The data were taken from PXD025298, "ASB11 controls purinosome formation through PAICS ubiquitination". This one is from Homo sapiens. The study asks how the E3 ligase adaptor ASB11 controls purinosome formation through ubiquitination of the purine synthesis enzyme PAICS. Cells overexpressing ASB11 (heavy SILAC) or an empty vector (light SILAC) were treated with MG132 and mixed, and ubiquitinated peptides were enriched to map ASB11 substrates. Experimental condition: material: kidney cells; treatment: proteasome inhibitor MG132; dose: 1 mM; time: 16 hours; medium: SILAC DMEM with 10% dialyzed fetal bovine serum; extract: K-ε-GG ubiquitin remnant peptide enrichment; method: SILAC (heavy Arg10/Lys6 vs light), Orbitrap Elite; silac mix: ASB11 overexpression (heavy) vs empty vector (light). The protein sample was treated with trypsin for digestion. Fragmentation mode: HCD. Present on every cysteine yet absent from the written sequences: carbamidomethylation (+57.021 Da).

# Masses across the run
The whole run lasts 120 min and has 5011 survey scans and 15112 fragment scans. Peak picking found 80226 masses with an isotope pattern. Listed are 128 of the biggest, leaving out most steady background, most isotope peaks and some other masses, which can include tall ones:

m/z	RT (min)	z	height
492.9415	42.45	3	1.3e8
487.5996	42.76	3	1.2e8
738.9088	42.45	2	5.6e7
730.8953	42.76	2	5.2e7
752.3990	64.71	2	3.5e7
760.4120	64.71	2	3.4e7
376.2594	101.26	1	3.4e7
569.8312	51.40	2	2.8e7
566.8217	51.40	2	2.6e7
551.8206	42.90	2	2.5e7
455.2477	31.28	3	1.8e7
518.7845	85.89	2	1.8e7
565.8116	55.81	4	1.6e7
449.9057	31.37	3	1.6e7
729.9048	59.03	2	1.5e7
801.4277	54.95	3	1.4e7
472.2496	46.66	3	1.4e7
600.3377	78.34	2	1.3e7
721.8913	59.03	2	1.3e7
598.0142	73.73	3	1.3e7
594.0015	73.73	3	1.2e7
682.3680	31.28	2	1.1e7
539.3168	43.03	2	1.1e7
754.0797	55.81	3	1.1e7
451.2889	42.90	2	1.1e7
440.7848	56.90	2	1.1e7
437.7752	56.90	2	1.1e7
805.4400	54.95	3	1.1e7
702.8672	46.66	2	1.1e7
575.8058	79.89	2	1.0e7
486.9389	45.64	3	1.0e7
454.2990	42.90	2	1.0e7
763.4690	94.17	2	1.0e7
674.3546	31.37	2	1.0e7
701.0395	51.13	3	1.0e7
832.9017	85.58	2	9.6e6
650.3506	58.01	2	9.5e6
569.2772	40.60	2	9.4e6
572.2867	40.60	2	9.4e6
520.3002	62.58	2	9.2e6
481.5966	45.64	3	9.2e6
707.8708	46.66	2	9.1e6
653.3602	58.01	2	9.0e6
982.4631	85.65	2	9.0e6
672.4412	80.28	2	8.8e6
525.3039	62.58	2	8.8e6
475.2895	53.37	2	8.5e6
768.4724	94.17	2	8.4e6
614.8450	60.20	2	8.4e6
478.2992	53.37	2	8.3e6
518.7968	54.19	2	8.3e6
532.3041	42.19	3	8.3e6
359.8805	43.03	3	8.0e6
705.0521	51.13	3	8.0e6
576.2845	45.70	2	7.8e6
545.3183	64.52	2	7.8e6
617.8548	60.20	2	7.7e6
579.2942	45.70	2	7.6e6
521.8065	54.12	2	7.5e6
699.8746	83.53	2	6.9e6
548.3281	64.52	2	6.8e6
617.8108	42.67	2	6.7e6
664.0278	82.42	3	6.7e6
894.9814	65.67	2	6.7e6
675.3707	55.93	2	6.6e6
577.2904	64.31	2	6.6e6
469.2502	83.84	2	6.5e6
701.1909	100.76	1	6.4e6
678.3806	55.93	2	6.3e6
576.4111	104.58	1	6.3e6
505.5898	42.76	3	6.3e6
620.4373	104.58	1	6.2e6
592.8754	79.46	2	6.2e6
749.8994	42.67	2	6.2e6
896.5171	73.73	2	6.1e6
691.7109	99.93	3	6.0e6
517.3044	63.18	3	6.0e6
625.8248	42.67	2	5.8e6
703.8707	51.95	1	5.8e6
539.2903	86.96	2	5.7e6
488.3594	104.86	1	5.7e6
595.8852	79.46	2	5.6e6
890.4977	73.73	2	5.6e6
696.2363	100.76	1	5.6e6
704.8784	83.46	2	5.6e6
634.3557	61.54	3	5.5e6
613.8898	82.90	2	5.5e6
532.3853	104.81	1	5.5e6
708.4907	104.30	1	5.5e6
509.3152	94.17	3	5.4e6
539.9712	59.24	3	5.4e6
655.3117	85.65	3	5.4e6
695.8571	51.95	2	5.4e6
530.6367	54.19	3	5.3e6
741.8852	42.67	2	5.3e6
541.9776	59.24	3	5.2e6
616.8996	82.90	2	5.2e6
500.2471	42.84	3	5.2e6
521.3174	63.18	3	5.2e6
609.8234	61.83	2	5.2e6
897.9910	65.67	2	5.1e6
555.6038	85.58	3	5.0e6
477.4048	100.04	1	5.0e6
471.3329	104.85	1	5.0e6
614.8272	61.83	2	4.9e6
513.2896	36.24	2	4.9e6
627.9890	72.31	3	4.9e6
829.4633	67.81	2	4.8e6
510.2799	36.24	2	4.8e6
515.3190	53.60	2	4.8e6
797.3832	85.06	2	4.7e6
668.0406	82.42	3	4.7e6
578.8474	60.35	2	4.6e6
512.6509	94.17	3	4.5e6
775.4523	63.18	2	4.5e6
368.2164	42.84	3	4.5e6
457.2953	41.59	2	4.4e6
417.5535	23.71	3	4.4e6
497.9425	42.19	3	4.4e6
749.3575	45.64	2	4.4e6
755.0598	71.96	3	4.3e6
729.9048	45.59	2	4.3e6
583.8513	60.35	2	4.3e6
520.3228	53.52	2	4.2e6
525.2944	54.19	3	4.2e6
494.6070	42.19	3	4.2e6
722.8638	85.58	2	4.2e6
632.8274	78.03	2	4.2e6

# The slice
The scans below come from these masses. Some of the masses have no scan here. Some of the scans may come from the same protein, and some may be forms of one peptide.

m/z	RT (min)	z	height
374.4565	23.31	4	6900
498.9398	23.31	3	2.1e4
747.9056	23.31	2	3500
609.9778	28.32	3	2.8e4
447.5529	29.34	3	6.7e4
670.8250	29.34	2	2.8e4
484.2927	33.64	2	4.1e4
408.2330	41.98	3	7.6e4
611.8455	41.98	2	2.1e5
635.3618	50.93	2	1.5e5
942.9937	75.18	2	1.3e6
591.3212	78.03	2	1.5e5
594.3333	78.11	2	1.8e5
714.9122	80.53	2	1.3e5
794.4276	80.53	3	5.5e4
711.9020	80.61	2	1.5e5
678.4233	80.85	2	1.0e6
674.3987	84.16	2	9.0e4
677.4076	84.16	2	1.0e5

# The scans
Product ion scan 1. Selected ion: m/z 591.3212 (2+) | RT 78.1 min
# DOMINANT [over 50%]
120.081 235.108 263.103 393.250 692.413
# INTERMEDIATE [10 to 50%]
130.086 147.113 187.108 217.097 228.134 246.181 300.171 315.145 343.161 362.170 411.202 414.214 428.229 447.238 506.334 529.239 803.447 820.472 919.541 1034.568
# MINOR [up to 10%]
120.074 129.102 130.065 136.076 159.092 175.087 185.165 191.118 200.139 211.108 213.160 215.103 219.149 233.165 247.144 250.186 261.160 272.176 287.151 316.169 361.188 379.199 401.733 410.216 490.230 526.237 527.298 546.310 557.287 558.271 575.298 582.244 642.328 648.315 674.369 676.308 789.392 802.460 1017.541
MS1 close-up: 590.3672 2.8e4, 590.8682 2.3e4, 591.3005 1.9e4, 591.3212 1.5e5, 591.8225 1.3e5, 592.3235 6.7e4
Hits:
  FDVQWIFVK (firm)
Fragment ions: 147.113 = y1, 246.181 = y2, 393.250 = y3, 506.334 = y4, 692.413 = y5, 820.472 = y6, 919.541 = y7, 1034.568 = y8, 263.103 = b2, 362.170 = b3, 490.230 = b4, 676.308 = b5, 789.392 = b6, 129.102 = y1-H2O, 130.086 = y1-NH3, 803.447 = y6-NH3, 235.108 = a2, 648.315 = a5, 187.108 = internal-DV-CO, 200.139 = internal-VQ-CO, 215.103 = internal-DV, 219.149 = internal-FV-CO, 228.134 = internal-VQ, 233.165 = internal-IF-CO, 247.144 = internal-FV, 261.160 = internal-IF, 272.176 = internal-WI-CO, 287.151 = internal-QW-CO, 300.171 = internal-WI, 315.145 = internal-QW, 343.161 = internal-DVQ, 414.214 = internal-VQW, 428.229 = internal-QWI, 447.238 = internal-WIF, 527.298 = internal-VQWI, 529.239 = internal-DVQW, 546.310 = internal-WIFV, 575.298 = internal-QWIF, 120.081 = imm(F), 159.092 = imm(W)

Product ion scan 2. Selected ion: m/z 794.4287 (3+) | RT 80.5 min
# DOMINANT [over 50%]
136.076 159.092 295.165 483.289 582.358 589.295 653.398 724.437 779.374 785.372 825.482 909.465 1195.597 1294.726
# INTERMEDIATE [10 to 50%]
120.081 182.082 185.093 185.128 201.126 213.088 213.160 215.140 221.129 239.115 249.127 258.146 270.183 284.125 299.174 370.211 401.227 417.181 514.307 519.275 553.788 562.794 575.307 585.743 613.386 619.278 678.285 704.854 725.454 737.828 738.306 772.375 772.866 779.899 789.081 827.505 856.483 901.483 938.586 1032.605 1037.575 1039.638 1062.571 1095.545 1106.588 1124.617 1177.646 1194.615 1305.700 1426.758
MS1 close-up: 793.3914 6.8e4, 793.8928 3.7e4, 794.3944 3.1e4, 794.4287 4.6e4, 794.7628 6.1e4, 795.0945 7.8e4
Hits:
  LGVMLVGWGGNNGSTLTAAVLANR(+10.01) (firm)
Fragment ions: 185.128 = y1, 299.174 = y2, 370.211 = y3, 483.289 = y4, 582.358 = y5, 653.398 = y6, 724.437 = y7, 825.482 = y8, 938.586 = y9, 1039.638 = y10, 270.183 = b3, 401.227 = b4, 514.307 = b5, 613.386 = b6, 856.483 = b8, 159.092 = imm(W)

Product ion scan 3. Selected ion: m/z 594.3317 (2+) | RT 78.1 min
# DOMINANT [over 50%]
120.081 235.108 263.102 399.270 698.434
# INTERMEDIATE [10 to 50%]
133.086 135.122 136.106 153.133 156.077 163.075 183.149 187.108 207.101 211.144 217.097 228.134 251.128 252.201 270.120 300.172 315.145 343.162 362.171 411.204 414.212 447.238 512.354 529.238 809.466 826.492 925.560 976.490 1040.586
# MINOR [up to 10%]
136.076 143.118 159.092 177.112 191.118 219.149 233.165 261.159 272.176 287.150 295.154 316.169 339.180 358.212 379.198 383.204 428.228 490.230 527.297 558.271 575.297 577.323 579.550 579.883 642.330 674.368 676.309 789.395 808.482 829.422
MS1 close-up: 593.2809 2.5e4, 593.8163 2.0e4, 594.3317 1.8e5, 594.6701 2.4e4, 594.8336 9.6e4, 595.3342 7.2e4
Against scan 1, the neutral mass is about 6.02 Da heavier. Recurring here: scan 1's b2, b3, b4, b5 and b6. Moved by the same mass: scan 1's y1 to 153.133, y2 to 252.201, y3 to 399.270, y4 to 512.354, y5 to 698.434.
Hits:
  FDVQWIFVK(+6.02) (firm)
Fragment ions: 153.133 = y1, 252.201 = y2, 399.270 = y3, 512.354 = y4, 698.434 = y5, 826.492 = y6, 925.560 = y7, 1040.586 = y8, 263.102 = b2, 362.171 = b3, 490.230 = b4, 676.309 = b5, 789.395 = b6, 135.122 = y1-H2O, 136.106 = y1-NH3, 809.466 = y6-NH3, 235.108 = a2, 228.134 = internal-VQ, 233.165 = internal-IF-CO, 261.159 = internal-IF, 272.176 = internal-WI-CO, 287.150 = internal-QW-CO, 300.172 = internal-WI, 315.145 = internal-QW, 343.162 = internal-DVQ, 414.212 = internal-VQW, 428.228 = internal-QWI, 447.238 = internal-WIF, 527.297 = internal-VQWI, 529.238 = internal-DVQW, 575.297 = internal-QWIF, 120.081 = imm(F), 159.092 = imm(W)

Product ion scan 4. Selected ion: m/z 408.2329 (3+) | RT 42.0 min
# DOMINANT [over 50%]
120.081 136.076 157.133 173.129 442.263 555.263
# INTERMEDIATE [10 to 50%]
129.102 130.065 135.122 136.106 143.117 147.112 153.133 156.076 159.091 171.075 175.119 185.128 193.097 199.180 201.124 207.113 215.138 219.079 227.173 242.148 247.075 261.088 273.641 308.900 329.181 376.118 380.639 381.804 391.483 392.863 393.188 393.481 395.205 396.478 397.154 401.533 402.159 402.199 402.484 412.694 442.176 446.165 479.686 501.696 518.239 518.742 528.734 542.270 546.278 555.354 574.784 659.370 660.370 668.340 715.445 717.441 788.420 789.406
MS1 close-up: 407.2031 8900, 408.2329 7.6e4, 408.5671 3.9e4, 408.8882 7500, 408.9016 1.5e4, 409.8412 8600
Hits:
  R(+10.01)CDIIIISGR(+10.01) (firm)
Fragment ions: 185.128 = y1, 242.148 = y2, 329.181 = y3, 442.263 = y4, 555.354 = y5, 442.176 = b3, 555.263 = b4, 668.340 = b5

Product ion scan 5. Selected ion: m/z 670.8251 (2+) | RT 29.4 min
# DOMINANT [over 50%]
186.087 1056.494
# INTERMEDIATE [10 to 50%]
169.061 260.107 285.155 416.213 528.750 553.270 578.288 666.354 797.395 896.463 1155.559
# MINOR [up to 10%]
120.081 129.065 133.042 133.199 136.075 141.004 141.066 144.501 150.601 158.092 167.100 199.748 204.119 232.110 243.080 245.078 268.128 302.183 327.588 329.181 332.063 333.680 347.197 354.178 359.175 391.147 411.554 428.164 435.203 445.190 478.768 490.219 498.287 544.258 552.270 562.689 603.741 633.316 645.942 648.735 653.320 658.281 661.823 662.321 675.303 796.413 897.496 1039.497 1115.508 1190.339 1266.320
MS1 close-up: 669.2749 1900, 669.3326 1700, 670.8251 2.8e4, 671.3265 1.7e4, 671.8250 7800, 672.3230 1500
Hits:
  GQVCVMIHSGSR(+10.01) (firm)
Fragment ions: 329.181 = y3, 416.213 = y4, 553.270 = y5, 666.354 = y6, 333.680 = y6++, 797.395 = y7, 896.463 = y8, 1056.494 = y9, 528.750 = y9++, 1155.559 = y10, 578.288 = y10++, 186.087 = b2, 285.155 = b3, 445.190 = b4, 544.258 = b5, 169.061 = b2-NH3, 268.128 = b3-NH3, 428.164 = b4-NH3, 158.092 = a2, 661.823 = p-H2O++, 232.110 = internal-VC-CO, 260.107 = internal-VC, 359.175 = internal-VCV, 391.147 = internal-CVM, 490.219 = internal-VCVM, 133.042 = imm(C(cam)), 662.321 = p-H2O++ iso1

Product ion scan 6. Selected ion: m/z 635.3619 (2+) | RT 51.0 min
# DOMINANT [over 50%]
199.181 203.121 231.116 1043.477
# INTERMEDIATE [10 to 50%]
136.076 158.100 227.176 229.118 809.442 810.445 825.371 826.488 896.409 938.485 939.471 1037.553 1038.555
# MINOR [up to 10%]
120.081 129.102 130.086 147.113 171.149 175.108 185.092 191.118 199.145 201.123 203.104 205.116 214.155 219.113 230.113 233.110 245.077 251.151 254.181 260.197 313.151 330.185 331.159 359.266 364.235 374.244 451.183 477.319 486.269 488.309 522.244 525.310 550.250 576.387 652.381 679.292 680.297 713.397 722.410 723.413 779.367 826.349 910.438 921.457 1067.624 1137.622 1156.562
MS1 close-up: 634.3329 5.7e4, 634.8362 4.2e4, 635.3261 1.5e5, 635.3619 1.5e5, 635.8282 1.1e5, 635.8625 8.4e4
Hits:
  TTQIINITMTK(+6.02) (good)
Fragment ions: 254.181 = y2, 486.269 = y4, 713.397 = y6, 826.488 = y7, 1067.624 = y9, 203.104 = b2, 331.159 = b3, 525.310 = y9-H2O++, 185.092 = b2-H2O, 313.151 = b3-H2O, 175.108 = a2

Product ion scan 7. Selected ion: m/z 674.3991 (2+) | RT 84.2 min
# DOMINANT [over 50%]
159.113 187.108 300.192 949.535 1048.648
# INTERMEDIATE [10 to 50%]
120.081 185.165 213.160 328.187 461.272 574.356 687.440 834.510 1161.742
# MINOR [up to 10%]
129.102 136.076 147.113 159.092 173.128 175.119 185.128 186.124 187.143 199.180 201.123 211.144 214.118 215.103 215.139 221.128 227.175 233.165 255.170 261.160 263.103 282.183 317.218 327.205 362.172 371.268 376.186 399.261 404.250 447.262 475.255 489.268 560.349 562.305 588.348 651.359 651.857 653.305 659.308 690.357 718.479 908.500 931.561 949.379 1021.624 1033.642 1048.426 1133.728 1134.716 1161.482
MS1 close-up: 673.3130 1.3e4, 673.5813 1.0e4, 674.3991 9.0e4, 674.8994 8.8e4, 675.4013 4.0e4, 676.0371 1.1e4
Hits:
  SVLVDFLIGSGLK (firm)
Fragment ions: 147.113 = y1, 317.218 = y3, 404.250 = y4, 461.272 = y5, 574.356 = y6, 687.440 = y7, 834.510 = y8, 949.535 = y9, 187.108 = b2, 300.192 = b3, 399.261 = b4, 129.102 = y1-H2O, 282.183 = b3-H2O, 159.113 = a2, 371.268 = a4, 185.165 = internal-VL-CO, 199.180 = internal-LI-CO, 213.160 = internal-VL, 215.103 = internal-VD, 227.175 = internal-LI, 233.165 = internal-FL-CO, 261.160 = internal-FL, 263.103 = internal-DF, 328.187 = internal-LVD, 362.172 = internal-VDF, 376.186 = internal-DFL, 475.255 = internal-LVDF, 489.268 = internal-DFLI, 120.081 = imm(F)

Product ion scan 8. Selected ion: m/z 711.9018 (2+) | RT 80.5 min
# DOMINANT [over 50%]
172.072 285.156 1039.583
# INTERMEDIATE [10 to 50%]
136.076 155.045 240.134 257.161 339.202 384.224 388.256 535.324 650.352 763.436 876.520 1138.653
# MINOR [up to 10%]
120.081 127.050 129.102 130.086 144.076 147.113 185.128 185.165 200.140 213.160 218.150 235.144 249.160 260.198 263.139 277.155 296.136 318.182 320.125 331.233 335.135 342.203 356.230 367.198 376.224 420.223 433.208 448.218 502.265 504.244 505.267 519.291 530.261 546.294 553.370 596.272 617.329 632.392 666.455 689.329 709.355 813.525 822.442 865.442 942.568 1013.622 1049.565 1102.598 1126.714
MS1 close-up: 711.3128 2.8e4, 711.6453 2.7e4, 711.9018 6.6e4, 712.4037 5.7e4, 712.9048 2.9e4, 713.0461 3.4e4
Hits:
  GNLVYIIDFGLAK (firm)
Fragment ions: 147.113 = y1, 218.150 = y2, 331.233 = y3, 388.256 = y4, 535.324 = y5, 650.352 = y6, 763.436 = y7, 876.520 = y8, 1039.583 = y9, 1138.653 = y10, 172.072 = b2, 285.156 = b3, 384.224 = b4, 129.102 = y1-H2O, 130.086 = y1-NH3, 200.140 = y2-H2O, 155.045 = b2-NH3, 367.198 = b4-NH3, 530.261 = b5-NH3, 144.076 = a2, 257.161 = a3, 356.230 = a4, 185.128 = internal-LA, 185.165 = internal-LV-CO, 213.160 = internal-LV, 235.144 = internal-VY-CO, 249.160 = internal-YI-CO, 263.139 = internal-VY, 277.155 = internal-YI, 318.182 = internal-FGL, 320.125 = internal-DFG, 342.203 = internal-IID, 376.224 = internal-LVY, 433.208 = internal-IDFG, 505.267 = internal-YIID, 120.081 = imm(F), 136.076 = imm(Y)

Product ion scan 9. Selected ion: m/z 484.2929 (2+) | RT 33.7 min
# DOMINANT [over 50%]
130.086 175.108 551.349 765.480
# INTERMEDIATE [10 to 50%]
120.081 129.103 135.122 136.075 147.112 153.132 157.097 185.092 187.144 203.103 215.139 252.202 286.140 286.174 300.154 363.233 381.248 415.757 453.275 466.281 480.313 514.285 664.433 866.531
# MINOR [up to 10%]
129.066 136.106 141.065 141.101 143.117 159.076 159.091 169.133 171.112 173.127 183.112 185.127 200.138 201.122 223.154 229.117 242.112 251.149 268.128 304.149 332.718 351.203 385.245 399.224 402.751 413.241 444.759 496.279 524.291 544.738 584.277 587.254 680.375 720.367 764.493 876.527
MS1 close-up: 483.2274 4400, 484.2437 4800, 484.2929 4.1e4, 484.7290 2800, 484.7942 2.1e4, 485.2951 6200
Hits:
  TTTIAVEVK(+6.02) (firm)
Fragment ions: 153.132 = y1, 252.202 = y2, 381.248 = y3, 480.313 = y4, 551.349 = y5, 664.433 = y6, 332.718 = y6++, 765.480 = y7, 866.531 = y8, 203.103 = b2, 304.149 = b3, 135.122 = y1-H2O, 136.106 = y1-NH3, 363.233 = y3-H2O, 185.092 = b2-H2O, 286.140 = b3-H2O, 399.224 = b4-H2O, 175.108 = a2, 143.117 = internal-AV-CO, 171.112 = internal-AV, 185.127 = internal-IA, 187.144 = internal-TI-CO, 201.122 = internal-VE-CO, 215.139 = internal-TI, 229.117 = internal-VE, 286.174 = internal-TIA, 300.154 = internal-AVE, 385.245 = internal-TIAV, 413.241 = internal-IAVE

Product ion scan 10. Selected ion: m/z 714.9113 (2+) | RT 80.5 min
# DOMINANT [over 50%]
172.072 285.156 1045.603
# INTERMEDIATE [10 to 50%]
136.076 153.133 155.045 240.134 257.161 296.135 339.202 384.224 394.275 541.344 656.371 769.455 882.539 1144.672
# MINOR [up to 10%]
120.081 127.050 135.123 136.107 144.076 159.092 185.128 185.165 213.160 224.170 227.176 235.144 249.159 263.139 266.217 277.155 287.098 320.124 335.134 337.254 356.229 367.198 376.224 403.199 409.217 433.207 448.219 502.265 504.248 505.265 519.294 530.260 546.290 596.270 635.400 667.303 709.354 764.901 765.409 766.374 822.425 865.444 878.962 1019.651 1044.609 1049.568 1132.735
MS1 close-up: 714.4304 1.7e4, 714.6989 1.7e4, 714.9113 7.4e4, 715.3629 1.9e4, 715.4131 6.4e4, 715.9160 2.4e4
Compared with scan 8, the neutral mass is about 6.02 Da heavier. Shared peaks include that scan's b2, b3 and b4. Shifted by that mass: that scan's y1 to 153.133, y2 to 224.170, y3 to 337.254, y4 to 394.275, y5 to 541.344.
Hits:
  GNLVYIIDFGLAK(+6.02) (firm)
Fragment ions: 153.133 = y1, 224.170 = y2, 337.254 = y3, 394.275 = y4, 541.344 = y5, 656.371 = y6, 769.455 = y7, 882.539 = y8, 1045.603 = y9, 1144.672 = y10, 172.072 = b2, 285.156 = b3, 384.224 = b4, 135.123 = y1-H2O, 136.107 = y1-NH3, 376.224 = y7-H2O++, 155.045 = b2-NH3, 367.198 = b4-NH3, 530.260 = b5-NH3, 144.076 = a2, 257.161 = a3, 356.229 = a4, 185.128 = internal-LA, 185.165 = internal-LV-CO, 213.160 = internal-LV, 227.176 = internal-II, 235.144 = internal-VY-CO, 249.159 = internal-YI-CO, 263.139 = internal-VY, 277.155 = internal-YI, 320.124 = internal-DFG, 433.207 = internal-IDFG, 505.265 = internal-YIID, 120.081 = imm(F), 136.076 = imm(Y)

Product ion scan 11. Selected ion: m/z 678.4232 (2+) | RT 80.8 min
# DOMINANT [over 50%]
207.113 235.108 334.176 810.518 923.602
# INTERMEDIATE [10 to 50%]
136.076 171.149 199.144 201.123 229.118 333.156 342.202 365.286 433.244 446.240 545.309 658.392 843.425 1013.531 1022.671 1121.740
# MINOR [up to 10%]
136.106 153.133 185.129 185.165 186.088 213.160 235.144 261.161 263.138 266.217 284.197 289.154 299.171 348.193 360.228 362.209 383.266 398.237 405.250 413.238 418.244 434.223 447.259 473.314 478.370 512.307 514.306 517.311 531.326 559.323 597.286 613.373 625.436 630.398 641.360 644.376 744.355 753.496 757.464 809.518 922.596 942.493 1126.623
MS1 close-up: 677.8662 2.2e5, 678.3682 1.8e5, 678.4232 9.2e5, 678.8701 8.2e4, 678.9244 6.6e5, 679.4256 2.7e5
Hits:
  AYVVLGQFLVLK(+6.02) (firm)
Fragment ions: 153.133 = y1, 266.217 = y2, 365.286 = y3, 478.370 = y4, 625.436 = y5, 753.496 = y6, 810.518 = y7, 923.602 = y8, 1022.671 = y9, 1121.740 = y10, 235.108 = b2, 334.176 = b3, 433.244 = b4, 136.106 = y1-NH3, 207.113 = a2, 405.250 = a4, 171.149 = internal-VV-CO, 185.165 = internal-VL-CO, 186.088 = internal-GQ, 199.144 = internal-VV, 213.160 = internal-VL, 235.144 = internal-YV-CO, 261.161 = internal-FL, 263.138 = internal-YV, 299.171 = internal-LGQ, 333.156 = internal-GQF, 360.228 = internal-FLV, 362.209 = internal-YVV, 398.237 = internal-VLGQ, 446.240 = internal-LGQF, 473.314 = internal-FLVL, 136.076 = imm(Y)

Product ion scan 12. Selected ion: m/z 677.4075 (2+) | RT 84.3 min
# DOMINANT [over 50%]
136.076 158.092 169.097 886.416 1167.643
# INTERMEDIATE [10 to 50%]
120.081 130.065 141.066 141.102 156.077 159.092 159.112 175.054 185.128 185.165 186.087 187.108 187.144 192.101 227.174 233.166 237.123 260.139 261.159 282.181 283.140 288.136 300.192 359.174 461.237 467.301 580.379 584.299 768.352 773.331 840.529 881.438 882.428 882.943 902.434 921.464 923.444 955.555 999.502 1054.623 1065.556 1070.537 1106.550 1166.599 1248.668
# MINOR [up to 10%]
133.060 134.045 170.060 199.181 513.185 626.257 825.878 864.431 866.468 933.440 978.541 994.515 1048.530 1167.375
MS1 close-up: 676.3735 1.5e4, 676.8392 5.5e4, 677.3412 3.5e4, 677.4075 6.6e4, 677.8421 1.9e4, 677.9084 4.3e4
Relative to scan 7, the neutral mass is about 6.02 Da heavier. Recurring here: that scan's b2 and b3. Moved by the same mass: scan 7's y6 to 580.379, y8 to 840.529, y9 to 955.555.
Hits:
  SVLVDFLIGSGLK(+6.02) (firm)
Fragment ions: 580.379 = y6, 840.529 = y8, 955.555 = y9, 1054.623 = y10, 187.108 = b2, 300.192 = b3, 169.097 = b2-H2O, 282.181 = b3-H2O, 159.112 = a2, 120.081 = imm(F)

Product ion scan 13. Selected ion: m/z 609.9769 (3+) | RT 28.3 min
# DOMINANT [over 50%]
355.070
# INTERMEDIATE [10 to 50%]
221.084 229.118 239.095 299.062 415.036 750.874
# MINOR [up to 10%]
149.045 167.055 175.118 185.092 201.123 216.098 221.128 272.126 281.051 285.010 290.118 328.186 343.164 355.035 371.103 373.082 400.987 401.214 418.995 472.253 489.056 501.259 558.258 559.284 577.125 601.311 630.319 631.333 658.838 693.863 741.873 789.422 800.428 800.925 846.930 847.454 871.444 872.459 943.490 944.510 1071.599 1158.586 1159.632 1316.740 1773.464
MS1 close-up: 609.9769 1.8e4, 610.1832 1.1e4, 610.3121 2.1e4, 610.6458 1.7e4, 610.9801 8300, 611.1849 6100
Hits:
  VEVPSSASQAK(+114.04)ASAPER (firm)
Fragment ions: 175.118 = y1, 401.214 = y3, 472.253 = y4, 559.284 = y5, 630.319 = y6, 872.459 = y7, 943.490 = y8, 1158.586 = y10, 658.838 = y12++, 750.874 = y14++, 229.118 = b2, 328.186 = b3, 741.873 = y14-H2O++, 201.123 = a2, 272.126 = internal-PSS, 343.164 = internal-PSSA, 558.258 = internal-PSSASQ, 631.333 = y6 iso1

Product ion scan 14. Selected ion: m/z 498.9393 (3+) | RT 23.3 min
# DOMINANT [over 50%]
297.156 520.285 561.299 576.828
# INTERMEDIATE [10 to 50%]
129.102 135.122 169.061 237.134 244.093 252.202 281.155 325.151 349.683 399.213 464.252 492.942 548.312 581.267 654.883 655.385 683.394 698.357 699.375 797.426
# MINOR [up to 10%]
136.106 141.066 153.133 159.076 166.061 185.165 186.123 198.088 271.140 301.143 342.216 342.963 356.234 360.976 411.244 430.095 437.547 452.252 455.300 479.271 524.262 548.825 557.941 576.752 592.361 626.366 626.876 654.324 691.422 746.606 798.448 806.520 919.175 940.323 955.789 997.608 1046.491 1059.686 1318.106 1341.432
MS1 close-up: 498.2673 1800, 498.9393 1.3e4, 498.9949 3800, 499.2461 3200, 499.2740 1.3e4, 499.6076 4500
Hits:
  EGGVLK(+114.04)VHPTSTR (firm)
Fragment ions: 464.252 = y4, 561.299 = y5, 281.155 = y5++, 399.213 = y7++, 520.285 = y8++, 576.828 = y9++, 626.366 = y10++, 654.883 = y11++, 683.394 = y12++, 244.093 = b3, 698.357 = b6, 349.683 = b6++, 797.426 = b7, 169.061 = b2-H2O, 325.151 = b4-H2O, 159.076 = a2, 492.942 = p-H2O+++, 237.134 = internal-VH, 342.216 = internal-K(+114.04)V, 356.234 = internal-LK(+114.04), 455.300 = internal-VLK(+114.04), 479.271 = internal-K(+114.04)VH, 592.361 = internal-LK(+114.04)VH, 626.876 = y10++ iso1, 655.385 = y11++ iso1

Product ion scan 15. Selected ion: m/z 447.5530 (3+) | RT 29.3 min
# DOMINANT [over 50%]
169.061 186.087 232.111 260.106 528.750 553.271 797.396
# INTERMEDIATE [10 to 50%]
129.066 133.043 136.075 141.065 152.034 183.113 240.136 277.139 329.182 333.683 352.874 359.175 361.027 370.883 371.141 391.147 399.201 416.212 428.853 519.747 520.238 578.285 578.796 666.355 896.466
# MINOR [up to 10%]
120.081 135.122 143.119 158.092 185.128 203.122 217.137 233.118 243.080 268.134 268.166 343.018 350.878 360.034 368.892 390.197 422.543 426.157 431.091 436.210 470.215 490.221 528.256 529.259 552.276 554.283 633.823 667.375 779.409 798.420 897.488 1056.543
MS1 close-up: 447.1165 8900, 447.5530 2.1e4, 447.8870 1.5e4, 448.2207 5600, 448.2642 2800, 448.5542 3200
Same neutral mass as scan 5, at another charge and at about the same time. Recurring here: scan 5's y4, y5, y6, y6++, y7, y8, y9++ and y10++.
Hits:
  GQVCVMIHSGSR(+10.01) (firm)
Fragment ions: 185.128 = y1, 329.182 = y3, 416.212 = y4, 553.271 = y5, 277.139 = y5++, 666.355 = y6, 333.683 = y6++, 797.396 = y7, 399.201 = y7++, 896.466 = y8, 528.750 = y9++, 578.285 = y10++, 186.087 = b2, 390.197 = y7-H2O++, 519.747 = y9-H2O++, 520.238 = y9-NH3++, 169.061 = b2-NH3, 158.092 = a2, 232.111 = internal-VC-CO, 260.106 = internal-VC, 359.175 = internal-VCV, 391.147 = internal-CVM, 490.221 = internal-VCVM, 133.043 = imm(C(cam)), 233.118 = internal-VC-CO iso1, 529.259 = y9++ iso1, 554.283 = y5 iso1, 578.796 = y10++ iso1

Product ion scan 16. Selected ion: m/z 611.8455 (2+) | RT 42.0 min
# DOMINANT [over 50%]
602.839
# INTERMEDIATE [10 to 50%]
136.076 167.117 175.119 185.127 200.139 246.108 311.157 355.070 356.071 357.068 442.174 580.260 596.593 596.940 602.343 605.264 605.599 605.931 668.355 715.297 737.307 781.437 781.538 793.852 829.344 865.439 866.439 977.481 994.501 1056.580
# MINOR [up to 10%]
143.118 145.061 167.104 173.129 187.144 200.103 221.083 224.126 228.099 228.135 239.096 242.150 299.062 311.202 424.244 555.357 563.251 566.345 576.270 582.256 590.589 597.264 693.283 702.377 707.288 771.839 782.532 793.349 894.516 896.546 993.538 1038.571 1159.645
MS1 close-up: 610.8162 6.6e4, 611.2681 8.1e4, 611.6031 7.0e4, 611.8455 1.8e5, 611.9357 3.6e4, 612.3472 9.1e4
Same neutral mass as scan 4, at another charge and at about the same time. Shared peaks include that scan's b3, b5, y1, y2 and y5.
Hits:
  R(+10.01)CDIIIISGR(+10.01) (firm)
Fragment ions: 185.127 = y1, 242.150 = y2, 555.357 = y5, 781.538 = y7, 896.546 = y8, 1056.580 = y9, 442.174 = b3, 668.355 = b5, 781.437 = b6, 894.516 = b7, 1038.571 = b9, 167.117 = y1-H2O, 424.244 = y4-H2O, 602.839 = p-H2O++, 782.532 = y7 iso1

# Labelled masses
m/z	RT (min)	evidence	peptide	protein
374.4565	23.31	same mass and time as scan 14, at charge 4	EGGVLK(+114.04)VHPTSTR	ISYNA1
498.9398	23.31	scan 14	EGGVLK(+114.04)VHPTSTR	ISYNA1
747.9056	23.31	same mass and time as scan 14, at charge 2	EGGVLK(+114.04)VHPTSTR	ISYNA1
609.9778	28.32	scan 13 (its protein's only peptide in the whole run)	VEVPSSASQAK(+114.04)ASAPER	NSUN5 (rests on one peptide)
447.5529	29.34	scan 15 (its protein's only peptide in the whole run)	GQVCVMIHSGSR(+10.01)	RTCB (rests on one peptide)
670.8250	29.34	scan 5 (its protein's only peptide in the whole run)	GQVCVMIHSGSR(+10.01)	RTCB (rests on one peptide)
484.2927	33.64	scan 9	TTTIAVEVK(+6.02)	HDLBP
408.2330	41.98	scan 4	R(+10.01)CDIIIISGR(+10.01)	HDLBP
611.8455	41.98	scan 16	R(+10.01)CDIIIISGR(+10.01)	HDLBP
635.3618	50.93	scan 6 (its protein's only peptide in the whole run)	TTQIINITMTK(+6.02)	NUMA1 (rests on one peptide)
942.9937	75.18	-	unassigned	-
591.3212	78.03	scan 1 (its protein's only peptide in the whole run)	FDVQWIFVK	YTHDF1 (rests on one peptide)
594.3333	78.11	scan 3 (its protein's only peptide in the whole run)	FDVQWIFVK(+6.02)	YTHDF1 (rests on one peptide)
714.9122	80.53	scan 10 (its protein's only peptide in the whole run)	GNLVYIIDFGLAK(+6.02)	CSNK1D (or a close relative) (rests on one peptide)
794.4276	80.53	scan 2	LGVMLVGWGGNNGSTLTAAVLANR(+10.01)	ISYNA1
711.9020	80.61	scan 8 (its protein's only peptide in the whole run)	GNLVYIIDFGLAK	CSNK1D (or a close relative) (rests on one peptide)
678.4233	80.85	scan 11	AYVVLGQFLVLK(+6.02)	BANF1
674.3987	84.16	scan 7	SVLVDFLIGSGLK	ISYNA1
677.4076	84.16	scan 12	SVLVDFLIGSGLK(+6.02)	ISYNA1

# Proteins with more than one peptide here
- Scans 2, 7, 12 and 14: 3 peptides of Inositol-3-phosphate synthase 1 (ISYNA1, Q9NPH2). These scans cover residues 35-47, 59-82 and 313-325 of its 558 residues.
- Scans 4, 9 and 16: 2 peptides of Vigilin (HDLBP, Q00341). These scans cover residues 295-303 and 947-956 of its 1268 residues.